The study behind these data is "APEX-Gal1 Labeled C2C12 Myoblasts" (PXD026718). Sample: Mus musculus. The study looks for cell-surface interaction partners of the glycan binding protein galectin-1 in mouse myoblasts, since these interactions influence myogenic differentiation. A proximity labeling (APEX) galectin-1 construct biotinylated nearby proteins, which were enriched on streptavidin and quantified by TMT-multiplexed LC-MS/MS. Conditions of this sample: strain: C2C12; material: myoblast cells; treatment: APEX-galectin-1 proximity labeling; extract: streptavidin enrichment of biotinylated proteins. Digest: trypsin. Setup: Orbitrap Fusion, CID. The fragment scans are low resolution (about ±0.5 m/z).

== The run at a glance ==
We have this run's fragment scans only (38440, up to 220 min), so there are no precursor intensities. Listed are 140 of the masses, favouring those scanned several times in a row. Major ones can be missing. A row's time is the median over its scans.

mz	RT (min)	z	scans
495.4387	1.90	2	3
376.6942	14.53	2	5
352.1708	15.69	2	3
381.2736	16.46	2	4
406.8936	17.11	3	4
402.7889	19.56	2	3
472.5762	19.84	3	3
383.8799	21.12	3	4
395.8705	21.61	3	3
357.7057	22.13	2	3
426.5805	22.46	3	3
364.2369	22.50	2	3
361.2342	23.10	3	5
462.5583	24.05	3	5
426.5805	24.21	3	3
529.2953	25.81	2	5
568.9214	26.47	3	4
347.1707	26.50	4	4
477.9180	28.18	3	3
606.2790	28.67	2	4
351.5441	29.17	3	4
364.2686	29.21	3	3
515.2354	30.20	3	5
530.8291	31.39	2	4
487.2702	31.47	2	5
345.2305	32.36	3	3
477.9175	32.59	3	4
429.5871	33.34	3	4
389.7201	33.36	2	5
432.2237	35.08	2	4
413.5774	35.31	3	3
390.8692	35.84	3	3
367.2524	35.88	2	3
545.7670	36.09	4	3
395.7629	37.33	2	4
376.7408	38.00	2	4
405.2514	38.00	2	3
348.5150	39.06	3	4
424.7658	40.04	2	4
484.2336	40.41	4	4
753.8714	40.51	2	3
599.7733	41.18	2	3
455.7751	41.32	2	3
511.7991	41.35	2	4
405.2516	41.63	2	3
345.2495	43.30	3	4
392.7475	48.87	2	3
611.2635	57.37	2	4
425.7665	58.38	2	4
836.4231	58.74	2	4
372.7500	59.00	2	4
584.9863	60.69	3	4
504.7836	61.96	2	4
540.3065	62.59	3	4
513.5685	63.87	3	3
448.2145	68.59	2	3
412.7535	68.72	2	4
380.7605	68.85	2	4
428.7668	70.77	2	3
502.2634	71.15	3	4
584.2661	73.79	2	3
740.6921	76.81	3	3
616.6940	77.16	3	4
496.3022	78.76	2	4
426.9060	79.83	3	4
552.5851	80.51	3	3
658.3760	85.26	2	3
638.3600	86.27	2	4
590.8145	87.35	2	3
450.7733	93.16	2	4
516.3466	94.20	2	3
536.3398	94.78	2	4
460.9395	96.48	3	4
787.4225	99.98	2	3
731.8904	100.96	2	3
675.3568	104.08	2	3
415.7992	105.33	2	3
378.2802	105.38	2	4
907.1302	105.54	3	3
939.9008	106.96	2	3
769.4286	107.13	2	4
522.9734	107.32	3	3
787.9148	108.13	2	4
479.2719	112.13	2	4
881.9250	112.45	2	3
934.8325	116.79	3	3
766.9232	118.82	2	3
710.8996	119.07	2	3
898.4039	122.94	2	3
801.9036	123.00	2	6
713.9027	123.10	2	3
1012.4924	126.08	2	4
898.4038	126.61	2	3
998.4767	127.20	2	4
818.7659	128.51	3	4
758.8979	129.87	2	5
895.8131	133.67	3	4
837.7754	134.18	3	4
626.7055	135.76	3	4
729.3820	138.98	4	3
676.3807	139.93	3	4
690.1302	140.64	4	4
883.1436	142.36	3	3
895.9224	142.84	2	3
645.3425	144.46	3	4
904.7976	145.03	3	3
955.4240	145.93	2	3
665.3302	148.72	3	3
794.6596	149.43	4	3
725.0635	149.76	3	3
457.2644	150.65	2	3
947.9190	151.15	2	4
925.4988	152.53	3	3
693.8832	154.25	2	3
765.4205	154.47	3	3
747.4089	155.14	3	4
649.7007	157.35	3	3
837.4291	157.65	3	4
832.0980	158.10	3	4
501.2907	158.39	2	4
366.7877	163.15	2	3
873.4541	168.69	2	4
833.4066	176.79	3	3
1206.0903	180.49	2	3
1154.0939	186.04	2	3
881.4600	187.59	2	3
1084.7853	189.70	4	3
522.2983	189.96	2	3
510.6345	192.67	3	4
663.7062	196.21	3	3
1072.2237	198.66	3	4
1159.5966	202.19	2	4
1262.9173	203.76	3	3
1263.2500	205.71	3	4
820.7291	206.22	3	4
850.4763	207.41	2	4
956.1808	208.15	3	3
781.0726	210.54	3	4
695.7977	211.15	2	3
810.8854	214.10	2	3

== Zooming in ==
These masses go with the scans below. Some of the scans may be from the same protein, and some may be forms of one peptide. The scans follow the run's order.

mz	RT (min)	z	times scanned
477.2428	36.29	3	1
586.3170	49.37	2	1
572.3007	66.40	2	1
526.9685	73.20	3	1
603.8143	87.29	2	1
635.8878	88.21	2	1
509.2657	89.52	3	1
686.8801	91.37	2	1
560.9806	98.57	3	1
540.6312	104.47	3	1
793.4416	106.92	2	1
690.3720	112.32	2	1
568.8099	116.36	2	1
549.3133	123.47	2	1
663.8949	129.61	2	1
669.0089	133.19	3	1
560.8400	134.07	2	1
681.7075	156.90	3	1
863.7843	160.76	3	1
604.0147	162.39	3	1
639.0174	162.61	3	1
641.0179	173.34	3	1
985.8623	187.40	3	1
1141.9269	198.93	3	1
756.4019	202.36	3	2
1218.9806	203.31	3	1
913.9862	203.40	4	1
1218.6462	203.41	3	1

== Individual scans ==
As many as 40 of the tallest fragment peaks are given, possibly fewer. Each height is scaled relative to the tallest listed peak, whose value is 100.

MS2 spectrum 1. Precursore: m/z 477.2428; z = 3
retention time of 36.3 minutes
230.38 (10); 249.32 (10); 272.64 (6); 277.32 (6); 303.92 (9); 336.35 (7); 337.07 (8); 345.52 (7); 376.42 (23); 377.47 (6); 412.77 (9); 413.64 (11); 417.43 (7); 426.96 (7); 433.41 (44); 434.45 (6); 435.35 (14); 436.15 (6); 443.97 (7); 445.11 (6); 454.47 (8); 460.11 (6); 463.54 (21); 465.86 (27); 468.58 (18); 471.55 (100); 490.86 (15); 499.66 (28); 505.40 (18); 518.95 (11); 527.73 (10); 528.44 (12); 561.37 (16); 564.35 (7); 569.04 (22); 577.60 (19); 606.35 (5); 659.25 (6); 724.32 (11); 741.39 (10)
Interpreted peaks: 277.32 = b(6)++; 303.92 = y(3)++ or b(7)-H2O++; 376.42 = y(1); 377.47 = y(1) isotope; 412.77 = b(9)++; 463.54 = b(10)++; 471.55 = parent-H2O+++; 505.40 = y(2); 518.95 = b(11)-H2O++; 527.73 = b(11)++; 606.35 = y(3)
Proposed peptides:
1. SSHSGPAEATEK[TMT6plex] 35%

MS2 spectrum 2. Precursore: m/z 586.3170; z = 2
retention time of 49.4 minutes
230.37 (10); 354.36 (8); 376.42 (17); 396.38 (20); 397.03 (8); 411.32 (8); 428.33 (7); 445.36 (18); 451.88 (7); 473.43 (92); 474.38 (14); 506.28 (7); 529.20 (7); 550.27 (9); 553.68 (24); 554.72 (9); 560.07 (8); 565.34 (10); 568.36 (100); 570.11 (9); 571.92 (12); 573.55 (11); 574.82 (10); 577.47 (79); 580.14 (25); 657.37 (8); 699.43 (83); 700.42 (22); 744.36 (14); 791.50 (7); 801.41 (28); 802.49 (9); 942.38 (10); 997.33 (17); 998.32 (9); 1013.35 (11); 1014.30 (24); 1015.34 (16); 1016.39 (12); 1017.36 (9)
Interpreted peaks: 354.36 = y(3)-NH3; 411.32 = y(4)-NH3; 428.33 = y(4); 445.36 = a(3); 473.43 = b(3); 474.38 = b(3) isotope; 577.47 = parent-H2O++; 657.37 = b(5); 699.43 = y(7); 700.42 = y(7) isotope; 744.36 = b(6); 801.41 = b(7); 802.49 = b(7) isotope
Proposed peptides:
1. [TMT6plex]-GGEPSSGPVR 99%

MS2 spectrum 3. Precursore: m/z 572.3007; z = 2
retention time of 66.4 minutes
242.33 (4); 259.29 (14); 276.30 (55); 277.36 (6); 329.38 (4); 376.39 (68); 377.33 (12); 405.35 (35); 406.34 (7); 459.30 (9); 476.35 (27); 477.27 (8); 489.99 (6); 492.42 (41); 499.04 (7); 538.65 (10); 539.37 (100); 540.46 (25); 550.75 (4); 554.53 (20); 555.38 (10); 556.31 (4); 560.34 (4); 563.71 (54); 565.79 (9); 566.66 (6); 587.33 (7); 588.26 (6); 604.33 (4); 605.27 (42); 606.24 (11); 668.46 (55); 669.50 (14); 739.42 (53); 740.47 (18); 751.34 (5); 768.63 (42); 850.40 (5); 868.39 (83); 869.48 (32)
Interpreted peaks: 259.29 = b(2)-NH3; 276.30 = b(2); 376.39 = y(1); 405.35 = b(3); 406.34 = b(3) isotope; 459.30 = b(4)-NH3; 476.35 = b(4); 477.27 = b(4) isotope; 489.99 = y(6)-H2O++; 499.04 = y(6)++; 539.37 = y(2); 540.46 = y(2) isotope; 563.71 = parent-H2O++; 587.33 = b(5)-H2O; 605.27 = b(5); 606.24 = b(5) isotope; 668.46 = y(3); 669.50 = y(3) isotope; 739.42 = y(4); 740.47 = y(4) isotope; 751.34 = b(6)-NH3; 768.63 = b(6); 850.40 = y(5)-H2O; 868.39 = y(5); 869.48 = y(5) isotope
Proposed peptides:
1. FQEAEYK[TMT6plex] 90%

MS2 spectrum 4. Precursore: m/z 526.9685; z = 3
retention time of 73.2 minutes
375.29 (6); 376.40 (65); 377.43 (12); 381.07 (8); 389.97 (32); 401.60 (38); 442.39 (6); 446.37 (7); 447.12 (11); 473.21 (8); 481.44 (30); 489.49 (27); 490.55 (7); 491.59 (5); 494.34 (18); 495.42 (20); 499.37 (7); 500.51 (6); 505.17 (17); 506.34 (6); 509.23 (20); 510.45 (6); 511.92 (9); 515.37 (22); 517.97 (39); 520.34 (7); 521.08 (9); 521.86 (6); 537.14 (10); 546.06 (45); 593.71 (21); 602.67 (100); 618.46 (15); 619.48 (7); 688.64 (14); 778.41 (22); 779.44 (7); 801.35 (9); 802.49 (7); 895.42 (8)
Interpreted peaks: 376.40 = y(1); 377.43 = y(1) isotope; 389.97 = y(4)++; 401.60 = b(5)++; 446.37 = y(5)++; 473.21 = b(2); 481.44 = b(6)++; 489.49 = y(2); 490.55 = y(2) isotope; 521.08 = parent-H2O+++; 546.06 = b(7)++; 602.67 = b(8)++; 618.46 = y(3); 619.48 = y(3) isotope; 778.41 = y(4); 779.44 = y(4) isotope; 801.35 = b(5)
Proposed peptides:
1. K[TMT6plex]DSQIC[Carbamidomethyl]ELK[TMT6plex] 80%
2. [TMT6plex]-KDSQIC[Carbamidomethyl]ELK[TMT6plex] 10%
Too few site-determining ions to place the modification firmly.

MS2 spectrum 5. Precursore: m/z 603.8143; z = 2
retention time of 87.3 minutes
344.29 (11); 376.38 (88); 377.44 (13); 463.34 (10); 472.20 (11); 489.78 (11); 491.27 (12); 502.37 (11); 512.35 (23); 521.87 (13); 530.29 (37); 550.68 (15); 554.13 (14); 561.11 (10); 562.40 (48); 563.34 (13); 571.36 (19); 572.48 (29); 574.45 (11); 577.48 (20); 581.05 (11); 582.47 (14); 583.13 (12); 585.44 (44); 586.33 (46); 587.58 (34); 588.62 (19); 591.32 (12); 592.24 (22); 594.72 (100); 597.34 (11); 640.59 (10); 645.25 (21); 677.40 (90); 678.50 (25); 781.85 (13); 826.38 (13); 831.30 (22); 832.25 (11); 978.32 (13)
Interpreted peaks: 344.29 = b(3); 376.38 = y(1); 377.44 = y(1) isotope; 489.78 = y(6)++; 512.35 = b(5)-H2O; 530.29 = b(5); 562.40 = y(2); 563.34 = y(2) isotope; 594.72 = parent-H2O++; 645.25 = b(6); 677.40 = y(3); 678.50 = y(3) isotope; 831.30 = b(7); 832.25 = b(7) isotope
Proposed peptides:
1. VEDSVDWK[TMT6plex] 99%

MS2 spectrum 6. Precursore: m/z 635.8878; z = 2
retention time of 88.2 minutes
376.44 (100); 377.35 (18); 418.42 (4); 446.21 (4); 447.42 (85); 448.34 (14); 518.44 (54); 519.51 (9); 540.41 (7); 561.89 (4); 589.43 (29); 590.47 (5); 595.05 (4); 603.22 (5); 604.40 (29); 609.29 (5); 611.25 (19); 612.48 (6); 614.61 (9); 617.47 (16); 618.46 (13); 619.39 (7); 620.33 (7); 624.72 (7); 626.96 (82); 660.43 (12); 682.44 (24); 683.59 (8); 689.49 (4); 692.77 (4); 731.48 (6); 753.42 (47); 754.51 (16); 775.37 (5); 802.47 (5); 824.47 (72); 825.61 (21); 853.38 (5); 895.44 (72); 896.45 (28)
Interpreted peaks: 376.44 = y(1); 377.35 = y(1) isotope; 447.42 = y(2); 448.34 = y(2) isotope; 518.44 = y(3); 519.51 = y(3) isotope; 540.41 = b(7); 589.43 = y(4); 590.47 = y(4) isotope; 611.25 = b(8); 626.96 = parent-H2O++; 660.43 = y(5); 682.44 = b(9); 683.59 = b(9) isotope; 731.48 = y(6); 753.42 = b(10); 754.51 = b(10) isotope; 802.47 = y(7); 824.47 = b(11); 825.61 = b(11) isotope; 895.44 = b(12); 896.45 = b(12) isotope
Proposed peptides:
1. AAIAAAAAAAAAK[TMT6plex] 99%

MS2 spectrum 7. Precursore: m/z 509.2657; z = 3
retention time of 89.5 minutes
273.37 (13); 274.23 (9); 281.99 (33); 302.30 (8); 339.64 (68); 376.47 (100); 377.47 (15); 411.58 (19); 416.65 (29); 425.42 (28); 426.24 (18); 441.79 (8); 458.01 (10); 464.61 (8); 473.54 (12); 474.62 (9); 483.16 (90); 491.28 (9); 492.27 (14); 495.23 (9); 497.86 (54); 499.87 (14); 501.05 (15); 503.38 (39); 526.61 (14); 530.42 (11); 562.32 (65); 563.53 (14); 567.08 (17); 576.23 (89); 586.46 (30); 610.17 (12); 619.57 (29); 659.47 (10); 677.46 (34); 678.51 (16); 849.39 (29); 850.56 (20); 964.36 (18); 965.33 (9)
Interpreted peaks: 281.99 = y(2)++; 376.47 = y(1); 377.47 = y(1) isotope; 425.42 = b(7)++; 483.16 = b(8)++; 503.38 = parent-H2O+++; 562.32 = y(2); 576.23 = b(9)++; 677.46 = y(3); 678.51 = y(3) isotope; 849.39 = b(7); 964.36 = b(8); 965.33 = b(8) isotope
Proposed peptides:
1. YRVEDSVDWK[TMT6plex] 35%

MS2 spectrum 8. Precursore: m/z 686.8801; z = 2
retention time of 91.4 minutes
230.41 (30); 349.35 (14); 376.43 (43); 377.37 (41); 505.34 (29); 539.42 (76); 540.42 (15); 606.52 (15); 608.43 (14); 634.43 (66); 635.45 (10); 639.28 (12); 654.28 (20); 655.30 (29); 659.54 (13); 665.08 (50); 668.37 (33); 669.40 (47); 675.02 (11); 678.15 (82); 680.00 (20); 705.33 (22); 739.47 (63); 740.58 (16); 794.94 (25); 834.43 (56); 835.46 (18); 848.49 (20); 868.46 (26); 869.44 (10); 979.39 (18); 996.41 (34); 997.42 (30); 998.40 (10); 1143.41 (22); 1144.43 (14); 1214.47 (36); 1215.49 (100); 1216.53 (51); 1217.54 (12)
Relative to scan 3, the neutral mass is about 229.16 Da heavier. Recurring here: that scan's y(1), y(2), y(3), y(4) and y(5). Shifted by that mass: that scan's b(2) to 505.34, b(3) to 634.43, b(4) to 705.33, b(5) to 834.43.
Interpreted peaks: 349.35 = a(1); 376.43 = y(1); 505.34 = b(2); 539.42 = y(2); 540.42 = y(2) isotope; 606.52 = a(3); 634.43 = b(3); 635.45 = b(3) isotope; 668.37 = y(3); 678.15 = parent-H2O++; 705.33 = b(4); 739.47 = y(4); 740.58 = y(4) isotope; 834.43 = b(5); 835.46 = b(5) isotope; 868.46 = y(5); 869.44 = y(5) isotope; 979.39 = b(6)-H2O or y(6)-NH3; 996.41 = y(6)
Proposed peptides:
1. [TMT6plex]-FQEAEYK[TMT6plex] 99%

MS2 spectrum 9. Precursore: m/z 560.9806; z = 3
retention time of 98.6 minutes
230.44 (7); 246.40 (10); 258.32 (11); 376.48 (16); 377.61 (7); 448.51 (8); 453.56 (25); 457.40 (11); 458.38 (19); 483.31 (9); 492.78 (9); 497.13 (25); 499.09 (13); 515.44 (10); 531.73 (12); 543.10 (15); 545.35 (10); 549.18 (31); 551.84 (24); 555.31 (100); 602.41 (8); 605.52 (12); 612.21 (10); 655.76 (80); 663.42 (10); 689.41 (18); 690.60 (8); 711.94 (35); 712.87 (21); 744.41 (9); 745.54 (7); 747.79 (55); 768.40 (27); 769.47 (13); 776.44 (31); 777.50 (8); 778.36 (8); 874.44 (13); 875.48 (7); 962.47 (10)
Interpreted peaks: 258.32 = y(5)++; 448.51 = y(9)-H2O++; 453.56 = b(5)++; 457.40 = y(9)++; 458.38 = y(4); 497.13 = b(6)++; 515.44 = y(5); 555.31 = parent-H2O+++; 602.41 = y(6); 605.52 = b(3); 612.21 = b(9)++; 689.41 = y(7); 690.60 = y(7) isotope; 768.40 = b(4); 769.47 = b(4) isotope; 776.44 = y(8); 777.50 = y(8) isotope
Proposed peptides:
1. [TMT6plex]-VYIYHSSSGGLLR 99%

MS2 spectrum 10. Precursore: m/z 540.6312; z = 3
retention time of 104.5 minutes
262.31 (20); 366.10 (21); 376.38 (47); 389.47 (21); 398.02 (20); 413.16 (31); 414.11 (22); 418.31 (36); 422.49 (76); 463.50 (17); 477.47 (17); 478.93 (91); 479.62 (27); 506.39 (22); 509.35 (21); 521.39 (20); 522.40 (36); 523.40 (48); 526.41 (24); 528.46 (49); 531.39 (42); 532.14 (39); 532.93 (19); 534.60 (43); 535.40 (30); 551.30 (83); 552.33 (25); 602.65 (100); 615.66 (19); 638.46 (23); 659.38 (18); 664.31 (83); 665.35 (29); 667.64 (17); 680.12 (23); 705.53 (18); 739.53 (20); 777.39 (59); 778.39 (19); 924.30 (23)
Interpreted peaks: 262.31 = y(2); 366.10 = b(4)++; 389.47 = y(6)++; 422.49 = b(5)++; 478.93 = b(6)++ or y(10)+++; 526.41 = b(2)-H2O or b(7)-H2O++; 534.60 = parent-H2O+++; 551.30 = y(4); 552.33 = y(4) isotope; 615.66 = b(8)++; 659.38 = b(3); 664.31 = y(5); 665.35 = y(5) isotope; 680.12 = b(9)++; 777.39 = y(6); 778.39 = y(6) isotope
Proposed peptides:
1. WK[TMT6plex]DALLLC[Carbamidomethyl]ESR 99%

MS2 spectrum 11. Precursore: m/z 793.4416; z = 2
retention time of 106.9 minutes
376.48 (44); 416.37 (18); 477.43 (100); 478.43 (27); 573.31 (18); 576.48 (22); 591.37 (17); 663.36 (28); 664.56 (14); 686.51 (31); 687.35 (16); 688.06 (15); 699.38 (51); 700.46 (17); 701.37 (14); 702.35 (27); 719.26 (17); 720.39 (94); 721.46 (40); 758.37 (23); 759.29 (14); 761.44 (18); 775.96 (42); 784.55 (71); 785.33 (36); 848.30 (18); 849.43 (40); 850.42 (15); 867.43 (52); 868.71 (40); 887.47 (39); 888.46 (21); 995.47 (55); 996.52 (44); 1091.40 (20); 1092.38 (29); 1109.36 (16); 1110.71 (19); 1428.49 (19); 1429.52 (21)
Interpreted peaks: 376.48 = y(1); 477.43 = y(2); 478.43 = y(2) isotope; 573.31 = b(5)-H2O; 576.48 = y(3); 591.37 = b(5); 663.36 = y(4); 702.35 = b(7)-NH3 or y(5)-H2O; 719.26 = b(7); 720.39 = y(5); 721.46 = y(5) isotope; 784.55 = parent-H2O++; 848.30 = b(8)-H2O; 867.43 = y(6); 995.47 = y(8); 996.52 = y(8) isotope; 1091.40 = b(11)-H2O; 1092.38 = b(11)-NH3; 1109.36 = b(11)
Proposed peptides:
1. IVNTYGAFGSVTK[TMT6plex] 99%

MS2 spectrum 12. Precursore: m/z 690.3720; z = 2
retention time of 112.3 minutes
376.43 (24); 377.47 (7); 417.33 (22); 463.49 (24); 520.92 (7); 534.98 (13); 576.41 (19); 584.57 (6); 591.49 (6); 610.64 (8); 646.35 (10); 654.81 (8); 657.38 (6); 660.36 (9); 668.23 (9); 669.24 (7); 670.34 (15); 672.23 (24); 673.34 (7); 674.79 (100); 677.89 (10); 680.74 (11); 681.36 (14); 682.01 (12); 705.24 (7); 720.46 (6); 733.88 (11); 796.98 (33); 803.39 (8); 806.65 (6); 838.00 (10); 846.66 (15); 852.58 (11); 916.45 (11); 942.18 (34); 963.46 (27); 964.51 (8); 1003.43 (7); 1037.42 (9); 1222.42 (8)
Interpreted peaks: 417.33 = y(3); 591.49 = b(3); 660.36 = y(5); 681.36 = parent-H2O++; 720.46 = b(4); 963.46 = b(6); 964.51 = b(6) isotope; 1037.42 = y(8)
Proposed peptides:
1. [TMT6plex]-LTFEQDIER 90%

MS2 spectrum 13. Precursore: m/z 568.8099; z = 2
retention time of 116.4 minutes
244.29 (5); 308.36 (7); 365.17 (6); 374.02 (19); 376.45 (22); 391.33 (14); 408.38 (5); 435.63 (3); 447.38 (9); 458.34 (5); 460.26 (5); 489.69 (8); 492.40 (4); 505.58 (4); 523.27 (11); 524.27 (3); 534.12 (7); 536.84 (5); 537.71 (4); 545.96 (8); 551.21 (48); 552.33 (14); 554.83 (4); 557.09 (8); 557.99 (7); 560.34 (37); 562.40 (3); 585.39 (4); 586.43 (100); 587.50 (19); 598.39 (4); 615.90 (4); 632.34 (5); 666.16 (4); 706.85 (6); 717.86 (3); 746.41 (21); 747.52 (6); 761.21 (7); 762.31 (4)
Interpreted peaks: 244.29 = b(2); 374.02 = y(4)++; 376.45 = y(1); 391.33 = b(3); 447.38 = y(5)++; 523.27 = a(4); 551.21 = b(4); 552.33 = b(4) isotope; 586.43 = y(3); 587.50 = y(3) isotope; 746.41 = y(4); 747.52 = y(4) isotope
Proposed peptides:
1. WGFC[Carbamidomethyl]PIK[TMT6plex] 98%

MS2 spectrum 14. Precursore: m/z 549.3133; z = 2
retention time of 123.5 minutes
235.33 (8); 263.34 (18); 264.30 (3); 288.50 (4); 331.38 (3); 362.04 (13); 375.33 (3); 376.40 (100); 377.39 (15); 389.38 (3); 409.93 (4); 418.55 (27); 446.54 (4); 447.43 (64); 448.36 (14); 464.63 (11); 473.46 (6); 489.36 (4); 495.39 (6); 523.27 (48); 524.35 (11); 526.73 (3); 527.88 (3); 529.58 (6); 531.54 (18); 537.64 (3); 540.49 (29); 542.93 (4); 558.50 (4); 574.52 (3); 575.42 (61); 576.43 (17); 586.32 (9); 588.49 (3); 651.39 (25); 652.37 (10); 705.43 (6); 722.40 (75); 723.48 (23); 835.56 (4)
Interpreted peaks: 235.33 = a(2); 263.34 = b(2); 362.04 = y(4)++; 376.40 = y(1) or b(3); 418.55 = y(5)++; 447.43 = y(2); 448.36 = y(2) isotope; 495.39 = a(4); 523.27 = b(4); 524.35 = b(4) isotope; 540.49 = parent-H2O++; 558.50 = y(3)-NH3; 575.42 = y(3); 576.43 = y(3) isotope; 651.39 = b(5); 652.37 = b(5) isotope; 722.40 = y(4) or b(6); 835.56 = y(5)
Proposed peptides:
1. DFLFQAK[TMT6plex] 98%

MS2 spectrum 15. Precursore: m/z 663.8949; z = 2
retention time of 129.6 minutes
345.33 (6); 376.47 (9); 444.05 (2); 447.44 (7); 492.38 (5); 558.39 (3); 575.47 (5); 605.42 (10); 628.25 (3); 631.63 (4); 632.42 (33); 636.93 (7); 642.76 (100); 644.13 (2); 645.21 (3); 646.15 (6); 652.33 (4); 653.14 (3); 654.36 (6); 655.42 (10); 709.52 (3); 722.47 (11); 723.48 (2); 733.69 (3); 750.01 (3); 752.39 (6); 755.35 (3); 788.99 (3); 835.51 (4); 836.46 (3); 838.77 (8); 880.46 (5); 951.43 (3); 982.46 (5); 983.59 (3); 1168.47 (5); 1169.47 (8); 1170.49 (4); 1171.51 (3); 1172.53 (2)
Against scan 14, this peptide measures about 229.16 Da heavier. Shared peaks include that scan's y(2), y(3) and y(5). Shifted by that mass: scan 14's b(2) to 492.38, b(4) to 752.39, b(5) to 880.46.
Interpreted peaks: 345.33 = b(1); 376.47 = y(1); 447.44 = y(2); 492.38 = b(2); 558.39 = y(3)-NH3; 575.47 = y(3); 605.42 = b(3); 722.47 = y(4); 723.48 = y(4) isotope; 752.39 = b(4); 835.51 = y(5); 880.46 = b(5); 951.43 = b(6)
Proposed peptides:
1. [TMT6plex]-DFLFQAK[TMT6plex] 99%

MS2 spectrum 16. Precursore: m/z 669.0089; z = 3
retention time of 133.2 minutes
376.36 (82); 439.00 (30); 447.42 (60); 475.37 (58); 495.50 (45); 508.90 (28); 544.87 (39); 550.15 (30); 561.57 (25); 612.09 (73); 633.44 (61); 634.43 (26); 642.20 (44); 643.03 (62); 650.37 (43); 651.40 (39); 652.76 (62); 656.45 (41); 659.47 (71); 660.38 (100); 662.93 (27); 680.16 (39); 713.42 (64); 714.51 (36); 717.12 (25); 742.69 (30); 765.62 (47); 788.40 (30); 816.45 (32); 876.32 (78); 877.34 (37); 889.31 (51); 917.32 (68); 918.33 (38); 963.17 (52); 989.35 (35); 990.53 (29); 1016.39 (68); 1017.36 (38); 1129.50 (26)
Interpreted peaks: 475.37 = y(3); 495.50 = y(7)++; 508.90 = b(7)++; 544.87 = y(8)++; 612.09 = y(4); 662.93 = parent-H2O+++; 713.42 = y(5); 714.51 = y(5) isotope; 765.62 = b(11)++; 788.40 = b(5); 876.32 = y(6); 877.34 = y(6) isotope; 917.32 = b(6); 918.33 = b(6) isotope; 989.35 = y(7); 1016.39 = b(7); 1017.36 = b(7) isotope; 1129.50 = b(8)
Proposed peptides:
1. [TMT6plex]-WLSGDEVIYTHWNR 99%

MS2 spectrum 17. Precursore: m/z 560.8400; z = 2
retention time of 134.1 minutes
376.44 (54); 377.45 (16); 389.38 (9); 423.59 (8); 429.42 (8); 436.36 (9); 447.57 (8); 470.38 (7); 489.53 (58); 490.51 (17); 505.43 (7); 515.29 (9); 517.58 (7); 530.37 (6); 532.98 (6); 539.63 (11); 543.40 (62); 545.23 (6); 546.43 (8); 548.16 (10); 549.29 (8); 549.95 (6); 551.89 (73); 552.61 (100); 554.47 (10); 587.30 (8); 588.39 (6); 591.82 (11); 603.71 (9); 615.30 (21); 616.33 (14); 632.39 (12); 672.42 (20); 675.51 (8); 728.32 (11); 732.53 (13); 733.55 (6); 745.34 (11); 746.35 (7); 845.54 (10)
Interpreted peaks: 376.44 = y(1); 377.45 = y(1) isotope; 389.38 = b(3); 429.42 = b(4)-NH3; 489.53 = y(2); 490.51 = y(2) isotope; 551.89 = parent-H2O++; 615.30 = b(5)-NH3; 632.39 = b(5); 675.51 = y(3); 728.32 = b(6)-NH3; 732.53 = y(4); 733.55 = y(4) isotope; 745.34 = b(6); 845.54 = y(5)
Proposed peptides:
1. QFLGWLK[TMT6plex] 98%

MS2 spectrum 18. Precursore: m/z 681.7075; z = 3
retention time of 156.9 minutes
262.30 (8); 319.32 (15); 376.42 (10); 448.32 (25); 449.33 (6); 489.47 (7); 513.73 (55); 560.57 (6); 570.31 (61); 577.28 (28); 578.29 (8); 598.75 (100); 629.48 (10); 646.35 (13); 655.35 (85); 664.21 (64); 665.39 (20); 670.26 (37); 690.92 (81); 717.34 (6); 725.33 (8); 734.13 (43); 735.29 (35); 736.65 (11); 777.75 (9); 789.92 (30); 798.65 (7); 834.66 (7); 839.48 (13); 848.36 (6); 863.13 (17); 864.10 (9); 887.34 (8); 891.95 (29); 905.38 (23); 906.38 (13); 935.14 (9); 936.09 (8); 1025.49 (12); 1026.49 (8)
Interpreted peaks: 262.30 = y(2); 319.32 = y(3); 448.32 = y(4); 449.33 = y(4) isotope; 570.31 = b(8)++; 577.28 = y(5); 578.29 = y(5) isotope; 598.75 = b(9)++; 629.48 = b(4); 655.35 = b(10)++; 664.21 = y(6); 665.39 = y(6) isotope; 717.34 = y(7)-H2O; 734.13 = b(12)++; 798.65 = b(13)++; 839.48 = b(6); 848.36 = y(8); 863.13 = b(14)++; 887.34 = y(9)-H2O; 891.95 = b(15)++; 905.38 = y(9); 906.38 = y(9) isotope; 935.14 = b(16)++; 1025.49 = b(7); 1026.49 = b(7) isotope
Proposed peptides:
1. [TMT6plex]-GLQTPLWIGLASEEGSR 99%

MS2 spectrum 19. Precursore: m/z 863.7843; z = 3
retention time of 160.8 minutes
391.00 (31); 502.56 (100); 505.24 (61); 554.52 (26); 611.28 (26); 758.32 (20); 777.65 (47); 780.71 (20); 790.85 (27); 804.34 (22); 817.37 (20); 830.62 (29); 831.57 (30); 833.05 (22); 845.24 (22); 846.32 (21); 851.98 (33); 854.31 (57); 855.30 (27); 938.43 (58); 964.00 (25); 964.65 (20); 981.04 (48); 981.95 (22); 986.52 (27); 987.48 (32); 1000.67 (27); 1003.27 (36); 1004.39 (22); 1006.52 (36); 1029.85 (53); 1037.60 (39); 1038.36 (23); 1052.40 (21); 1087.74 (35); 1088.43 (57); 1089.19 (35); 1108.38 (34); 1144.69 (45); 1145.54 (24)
Interpreted peaks: 502.56 = y(9)++; 611.28 = b(6)-H2O; 817.37 = y(15)++; 981.04 = y(18)++; 986.52 = y(9)-NH3; 1003.27 = y(9); 1004.39 = y(9) isotope; 1037.60 = y(19)++; 1088.43 = y(20)++; 1144.69 = y(21)++
Proposed peptides:
1. SDVLTLDVLDVVTTDPPPDVHVSR 90%

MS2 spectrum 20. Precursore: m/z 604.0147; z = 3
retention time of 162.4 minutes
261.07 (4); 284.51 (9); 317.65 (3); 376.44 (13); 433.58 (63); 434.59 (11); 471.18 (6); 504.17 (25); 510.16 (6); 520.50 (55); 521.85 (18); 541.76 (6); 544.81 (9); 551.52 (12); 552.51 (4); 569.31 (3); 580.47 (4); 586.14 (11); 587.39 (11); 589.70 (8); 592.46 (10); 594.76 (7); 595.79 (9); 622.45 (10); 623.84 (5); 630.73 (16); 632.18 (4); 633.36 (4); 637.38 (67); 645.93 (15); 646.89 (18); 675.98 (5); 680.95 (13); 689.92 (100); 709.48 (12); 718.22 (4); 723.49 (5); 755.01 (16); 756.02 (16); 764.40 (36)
Interpreted peaks: 284.51 = b(3); 376.44 = y(1); 433.58 = y(2); 434.59 = y(2) isotope; 520.50 = y(3); 551.52 = b(6); 552.51 = b(6) isotope; 580.47 = b(12)-H2O++; 586.14 = y(9)-H2O++; 589.70 = b(12)++; 622.45 = b(7); 630.73 = y(10)++; 645.93 = b(13)++; 718.22 = b(15)++; 723.49 = b(8); 764.40 = y(13)++
Proposed peptides:
1. LGLPGLATFGYSLSGK[TMT6plex] 99%

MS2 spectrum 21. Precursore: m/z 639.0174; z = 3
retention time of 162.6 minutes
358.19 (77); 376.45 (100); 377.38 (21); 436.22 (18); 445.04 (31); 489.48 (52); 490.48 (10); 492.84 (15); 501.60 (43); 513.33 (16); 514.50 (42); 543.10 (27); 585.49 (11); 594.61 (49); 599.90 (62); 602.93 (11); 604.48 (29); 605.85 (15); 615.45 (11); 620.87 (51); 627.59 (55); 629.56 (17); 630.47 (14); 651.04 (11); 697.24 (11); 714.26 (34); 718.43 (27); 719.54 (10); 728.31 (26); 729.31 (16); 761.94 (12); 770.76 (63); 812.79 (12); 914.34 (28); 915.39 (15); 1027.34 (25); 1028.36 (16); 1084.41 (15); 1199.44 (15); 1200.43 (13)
Interpreted peaks: 358.19 = y(1)-H2O; 376.45 = y(1); 377.38 = y(1) isotope; 445.04 = y(6)++; 489.48 = y(2); 490.48 = y(2) isotope; 501.60 = y(7)++; 514.50 = b(8)++; 543.10 = b(9)++; 585.49 = y(8)-H2O++; 594.61 = y(8)++; 604.48 = y(3); 615.45 = b(5); 651.04 = y(9)++; 714.26 = b(12)++; 718.43 = y(4); 719.54 = y(4) isotope; 728.31 = b(6); 729.31 = b(6) isotope; 770.76 = b(13)++; 914.34 = b(7); 915.39 = b(7) isotope; 1027.34 = b(8); 1028.36 = b(8) isotope; 1084.41 = b(9)
Proposed peptides:
1. QEVEELWIGLNDLK[TMT6plex] 99%

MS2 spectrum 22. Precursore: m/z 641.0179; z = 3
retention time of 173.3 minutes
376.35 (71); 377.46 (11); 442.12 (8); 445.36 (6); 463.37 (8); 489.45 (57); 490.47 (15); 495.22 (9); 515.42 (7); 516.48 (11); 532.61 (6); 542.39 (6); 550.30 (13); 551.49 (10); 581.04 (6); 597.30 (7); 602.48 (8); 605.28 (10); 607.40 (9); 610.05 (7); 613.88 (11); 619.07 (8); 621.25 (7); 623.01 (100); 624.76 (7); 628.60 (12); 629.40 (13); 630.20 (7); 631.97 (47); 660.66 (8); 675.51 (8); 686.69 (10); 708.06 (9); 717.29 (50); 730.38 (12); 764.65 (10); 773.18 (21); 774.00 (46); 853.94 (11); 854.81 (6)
Interpreted peaks: 376.35 = y(1); 377.46 = y(1) isotope; 445.36 = b(4)-H2O; 463.37 = b(4); 489.45 = y(2); 490.47 = y(2) isotope; 550.30 = b(5); 660.66 = b(12)++; 686.69 = y(10)++; 708.06 = b(13)-H2O++; 717.29 = b(13)++; 730.38 = y(11)++; 764.65 = b(14)-H2O++; 853.94 = y(13)++
Proposed peptides:
1. DVTFSPATIEEELIK[TMT6plex] 99%

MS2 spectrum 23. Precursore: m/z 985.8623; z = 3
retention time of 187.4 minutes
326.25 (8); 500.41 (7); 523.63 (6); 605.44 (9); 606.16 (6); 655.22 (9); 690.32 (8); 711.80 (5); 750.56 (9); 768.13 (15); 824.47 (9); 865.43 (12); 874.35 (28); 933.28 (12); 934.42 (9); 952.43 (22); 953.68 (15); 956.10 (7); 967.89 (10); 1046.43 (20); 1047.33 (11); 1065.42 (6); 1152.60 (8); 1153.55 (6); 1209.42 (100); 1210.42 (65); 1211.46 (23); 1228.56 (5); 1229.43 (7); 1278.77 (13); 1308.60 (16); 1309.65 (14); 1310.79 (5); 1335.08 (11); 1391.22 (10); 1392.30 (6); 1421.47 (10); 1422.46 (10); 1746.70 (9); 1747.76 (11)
Interpreted peaks: 523.63 = b(7)++; 605.44 = y(11)++ or b(8)++; 655.22 = y(12)++; 690.32 = b(4); 711.80 = y(13)++; 768.13 = y(14)++; 824.47 = b(12)++; 865.43 = y(7); 874.35 = y(16)++ or b(13)++; 933.28 = b(6); 952.43 = y(8); 1046.43 = b(7) or b(17)++; 1065.42 = y(9); 1152.60 = y(10); 1153.55 = y(10) isotope; 1209.42 = b(8); 1210.42 = b(8) isotope; 1228.56 = b(20)++; 1308.60 = y(12); 1309.65 = y(12) isotope; 1335.08 = b(22)++; 1391.22 = b(23)++; 1421.47 = b(10); 1422.46 = b(10) isotope; 1746.70 = b(13); 1747.76 = b(13) isotope
Proposed peptides:
1. [TMT6plex]-MDVDENLYPDLLVGSLSDHIVLLR 99%

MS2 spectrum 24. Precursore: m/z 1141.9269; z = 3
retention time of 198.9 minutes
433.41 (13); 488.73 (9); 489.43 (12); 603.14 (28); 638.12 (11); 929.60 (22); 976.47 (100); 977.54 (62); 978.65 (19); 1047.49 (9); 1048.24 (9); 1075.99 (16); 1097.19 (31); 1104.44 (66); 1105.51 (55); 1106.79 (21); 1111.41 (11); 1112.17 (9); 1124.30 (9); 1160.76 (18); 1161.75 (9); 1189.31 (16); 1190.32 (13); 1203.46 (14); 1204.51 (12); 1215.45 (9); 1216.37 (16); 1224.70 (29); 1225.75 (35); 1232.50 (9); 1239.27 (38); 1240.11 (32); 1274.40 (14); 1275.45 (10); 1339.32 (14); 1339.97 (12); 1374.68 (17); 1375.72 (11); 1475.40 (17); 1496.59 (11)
Interpreted peaks: 488.73 = y(7)++; 603.14 = y(4); 976.47 = y(7); 977.54 = y(7) isotope; 1047.49 = y(8); 1075.99 = b(21)++; 1104.44 = y(9); 1105.51 = y(9) isotope; 1111.41 = b(22)++; 1160.76 = b(23)++; 1189.31 = b(24)++; 1203.46 = y(10); 1204.51 = y(10) isotope; 1215.45 = b(25)-H2O++ or b(13)-NH3; 1224.70 = b(25)++; 1232.50 = b(13); 1239.27 = y(22)++; 1274.40 = y(11); 1275.45 = y(11) isotope; 1339.32 = y(24)++; 1374.68 = y(25)++; 1496.59 = b(30)++
Proposed peptides:
1. SAFGISIASIGDINQDGFQDIAVGAPFEGLGK[TMT6plex] 90%

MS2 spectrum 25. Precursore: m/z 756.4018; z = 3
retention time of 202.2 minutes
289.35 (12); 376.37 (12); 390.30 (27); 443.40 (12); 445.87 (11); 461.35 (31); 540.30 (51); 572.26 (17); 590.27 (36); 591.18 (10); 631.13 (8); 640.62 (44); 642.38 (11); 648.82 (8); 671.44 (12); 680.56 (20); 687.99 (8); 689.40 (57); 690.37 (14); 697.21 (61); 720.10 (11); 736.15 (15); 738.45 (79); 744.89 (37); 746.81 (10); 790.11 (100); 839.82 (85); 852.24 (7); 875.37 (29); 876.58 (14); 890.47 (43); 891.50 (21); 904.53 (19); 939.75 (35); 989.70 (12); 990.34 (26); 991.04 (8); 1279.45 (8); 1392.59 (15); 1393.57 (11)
Interpreted peaks: 289.35 = y(2); 390.30 = y(3); 445.87 = b(6)++; 461.35 = y(4); 572.26 = y(5)-H2O; 590.27 = y(5); 591.18 = y(5) isotope; 631.13 = b(9)-H2O++; 640.62 = b(9)++ or y(10)++; 642.38 = b(4); 671.44 = y(6)-H2O; 680.56 = y(11)-H2O++; 687.99 = b(10)-H2O++; 689.40 = y(6) or y(11)++; 697.21 = b(10)++; 790.11 = b(11)++; 839.82 = b(12)++; 875.37 = y(7); 890.47 = b(6); 891.50 = b(6) isotope; 939.75 = b(14)++; 990.34 = b(15)++; 1279.45 = b(9); 1392.59 = b(10); 1393.57 = b(10) isotope
Proposed peptides:
1. [TMT6plex]-DLALFTPYEIWVEATNR 99%

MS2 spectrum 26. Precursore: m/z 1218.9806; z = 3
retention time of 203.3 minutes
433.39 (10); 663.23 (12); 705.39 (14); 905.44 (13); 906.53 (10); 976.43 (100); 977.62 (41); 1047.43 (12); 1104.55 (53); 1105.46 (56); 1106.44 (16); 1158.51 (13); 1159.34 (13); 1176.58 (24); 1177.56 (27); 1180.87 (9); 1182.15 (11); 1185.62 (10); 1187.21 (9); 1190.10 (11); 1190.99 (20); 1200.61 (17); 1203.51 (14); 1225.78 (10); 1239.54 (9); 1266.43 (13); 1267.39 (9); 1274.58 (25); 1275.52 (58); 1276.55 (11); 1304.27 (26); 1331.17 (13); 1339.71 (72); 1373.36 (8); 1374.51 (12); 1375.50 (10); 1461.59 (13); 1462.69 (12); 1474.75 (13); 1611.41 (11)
Interpreted peaks: 705.39 = b(5); 905.44 = b(7); 976.43 = y(7) or b(8); 1047.43 = y(8); 1104.55 = y(9); 1158.51 = b(10)-H2O; 1176.58 = b(10); 1185.62 = y(10)-H2O; 1190.10 = b(21)++; 1203.51 = y(10); 1225.78 = b(22)++; 1239.54 = y(22)++; 1274.58 = y(11); 1275.52 = b(23)++; 1374.51 = y(25)++; 1461.59 = b(27)++ or b(13); 1474.75 = y(27)++
Proposed peptides:
1. [TMT6plex]-SAFGISIASIGDINQDGFQDIAVGAPFEGLGK[TMT6plex] at M+2 50%
2. [TMT6plex]-SAFGISIASIGDIN[Deamidated]QDGFQDIAVGAPFEGLGK[TMT6plex] at M+1 25%
3. [TMT6plex]-SAFGISIASIGDINQDGFQ[Deamidated]DIAVGAPFEGLGK[TMT6plex] at M+1 5%
4. [TMT6plex]-SAFGISIASIGDINQ[Deamidated]DGFQDIAVGAPFEGLGK[TMT6plex] at M+1 5%
Either deamidation, or the instrument picked a heavier isotope.

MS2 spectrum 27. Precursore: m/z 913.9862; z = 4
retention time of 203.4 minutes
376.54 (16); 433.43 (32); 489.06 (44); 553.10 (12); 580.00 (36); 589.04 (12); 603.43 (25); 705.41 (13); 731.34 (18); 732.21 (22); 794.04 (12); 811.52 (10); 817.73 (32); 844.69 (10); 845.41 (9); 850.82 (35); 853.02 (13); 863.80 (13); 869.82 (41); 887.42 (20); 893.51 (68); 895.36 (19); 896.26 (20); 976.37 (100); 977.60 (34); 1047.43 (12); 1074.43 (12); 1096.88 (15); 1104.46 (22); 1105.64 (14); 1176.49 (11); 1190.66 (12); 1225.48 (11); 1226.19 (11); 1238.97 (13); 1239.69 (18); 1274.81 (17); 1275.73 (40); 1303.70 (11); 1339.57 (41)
Relative to scan 24, the neutral mass is about 229.16 Da heavier. Shared peaks include scan 24's y(4), y(8), y(9), y(11) and y(22)++. Moved by the same mass, divided by the ion's charge: scan 24's b(24)++ to 1303.70.
Interpreted peaks: 433.43 = y(2); 489.06 = y(7)++ or b(8)++; 553.10 = y(9)++; 603.43 = y(4); 705.41 = b(5); 732.21 = y(5); 887.42 = b(7)-H2O; 976.37 = y(7) or b(8); 1047.43 = y(8); 1096.88 = y(19)++; 1104.46 = y(9); 1105.64 = y(9) isotope; 1176.49 = b(10); 1225.48 = b(22)++; 1238.97 = y(22)++; 1274.81 = y(11); 1303.70 = b(24)++; 1339.57 = y(24)++ or b(25)++
Proposed peptides:
1. [TMT6plex]-SAFGISIASIGDINQDGFQDIAVGAPFEGLGK[TMT6plex] 90%

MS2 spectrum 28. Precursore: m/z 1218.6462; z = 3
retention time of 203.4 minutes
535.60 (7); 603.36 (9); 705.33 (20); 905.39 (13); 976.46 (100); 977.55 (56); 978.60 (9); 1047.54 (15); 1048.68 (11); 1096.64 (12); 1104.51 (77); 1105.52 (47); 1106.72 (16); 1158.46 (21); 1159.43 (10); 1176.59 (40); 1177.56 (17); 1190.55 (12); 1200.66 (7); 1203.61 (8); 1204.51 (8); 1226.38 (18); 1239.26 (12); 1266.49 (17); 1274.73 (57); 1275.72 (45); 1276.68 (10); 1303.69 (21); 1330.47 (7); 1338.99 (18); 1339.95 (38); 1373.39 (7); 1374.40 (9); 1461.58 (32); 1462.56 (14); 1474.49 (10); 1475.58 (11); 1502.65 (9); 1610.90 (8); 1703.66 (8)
Interpreted peaks: 603.36 = y(4); 705.33 = b(5); 905.39 = b(7); 976.46 = y(7) or b(8); 1047.54 = y(8); 1048.68 = y(8) isotope; 1096.64 = y(19)++; 1104.51 = y(9); 1105.52 = y(9) isotope; 1176.59 = b(10); 1177.56 = b(10) isotope; 1190.55 = b(21)++; 1203.61 = y(10); 1239.26 = y(22)++; 1274.73 = y(11); 1275.72 = y(11) isotope; 1303.69 = b(24)++; 1338.99 = y(24)++ or b(25)++; 1374.40 = y(25)++; 1461.58 = b(27)++ or b(13); 1474.49 = y(27)++; 1502.65 = y(13); 1610.90 = b(30)++; 1703.66 = b(15)
Proposed peptides:
1. [TMT6plex]-SAFGISIASIGDINQDGFQDIAVGAPFEGLGK[TMT6plex] at M+1 50%

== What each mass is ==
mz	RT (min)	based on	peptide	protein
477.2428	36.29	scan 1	SSHSGPAEATEK[TMT6plex] (only a guess)	Mrc2, if the peptide is right
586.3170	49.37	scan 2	[TMT6plex]-GGEPSSGPVR	Crlf1
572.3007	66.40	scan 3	FQEAEYK[TMT6plex]	Mrc2
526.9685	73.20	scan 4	K[TMT6plex]DSQIC[Carbamidomethyl]ELK[TMT6plex] (site uncertain)	Manf
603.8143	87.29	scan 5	VEDSVDWK[TMT6plex]	Crlf1
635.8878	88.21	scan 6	AAIAAAAAAAAAK[TMT6plex]	Rpl14
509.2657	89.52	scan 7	YRVEDSVDWK[TMT6plex] (only a guess)	Crlf1, if the peptide is right
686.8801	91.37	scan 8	[TMT6plex]-FQEAEYK[TMT6plex]	Mrc2
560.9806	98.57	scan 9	[TMT6plex]-VYIYHSSSGGLLR	Itga3
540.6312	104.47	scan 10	WK[TMT6plex]DALLLC[Carbamidomethyl]ESR	Mrc2
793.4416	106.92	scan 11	IVNTYGAFGSVTK[TMT6plex]	Lmf1
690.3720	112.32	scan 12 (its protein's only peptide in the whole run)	[TMT6plex]-LTFEQDIER	Sema6a (rests on one peptide)
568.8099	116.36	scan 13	WGFC[Carbamidomethyl]PIK[TMT6plex]	Mrc2
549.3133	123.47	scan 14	DFLFQAK[TMT6plex]	Crlf1
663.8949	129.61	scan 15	[TMT6plex]-DFLFQAK[TMT6plex]	Crlf1
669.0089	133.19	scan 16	[TMT6plex]-WLSGDEVIYTHWNR	Mrc2
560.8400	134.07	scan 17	QFLGWLK[TMT6plex]	Crlf1
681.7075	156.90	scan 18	[TMT6plex]-GLQTPLWIGLASEEGSR	Mrc2
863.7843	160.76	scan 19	SDVLTLDVLDVVTTDPPPDVHVSR	Crlf1
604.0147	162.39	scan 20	LGLPGLATFGYSLSGK[TMT6plex]	Itga3
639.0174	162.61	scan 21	QEVEELWIGLNDLK[TMT6plex]	Mrc2
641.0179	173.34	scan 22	DVTFSPATIEEELIK[TMT6plex]	Manf
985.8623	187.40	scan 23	[TMT6plex]-MDVDENLYPDLLVGSLSDHIVLLR	Itga3
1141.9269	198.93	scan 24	SAFGISIASIGDINQDGFQDIAVGAPFEGLGK[TMT6plex]	Itga3
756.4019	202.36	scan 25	[TMT6plex]-DLALFTPYEIWVEATNR	Crlf1
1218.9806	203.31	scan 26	[TMT6plex]-SAFGISIASIGDINQDGFQDIAVGAPFEGLGK[TMT6plex] at M+2 (uncertain)	Itga3
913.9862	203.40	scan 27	[TMT6plex]-SAFGISIASIGDINQDGFQDIAVGAPFEGLGK[TMT6plex]	Itga3
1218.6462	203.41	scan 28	[TMT6plex]-SAFGISIASIGDINQDGFQDIAVGAPFEGLGK[TMT6plex] at M+1 (uncertain)	Itga3, if the peptide is right

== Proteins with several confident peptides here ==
- Scans 2, 5, 14, 15, 17, 19 and 25: 6 peptides of Cytokine receptor-like factor 1 (Crlf1, Q9JM58). These scans cover residues 203-219, 225-248, 268-274, 281-288, 358-367 and 372-378 of its 425 residues. Scan 7 may belong here too.
- Scans 3, 8, 10, 13, 16, 18 and 21: 6 peptides of C-type mannose receptor 2 (Mrc2, Q64449). These scans cover residues 224-230, 434-447, 594-607, 831-837, 1145-1155 and 1177-1193 of its 1479 residues. Scan 1 may belong here too.
- Scans 4 and 22: 2 peptides of Mesencephalic astrocyte-derived neurotrophic factor (Manf, Q9CXI5). These scans cover residues 45-59 and 109-117 of its 179 residues.
- Scans 9, 20, 23, 24, 26 and 27: 4 peptides of Integrin alpha-3 (Itga3, Q62470). These scans cover residues 368-412 and 423-462 of its 1053 residues. Scan 28 may belong here too.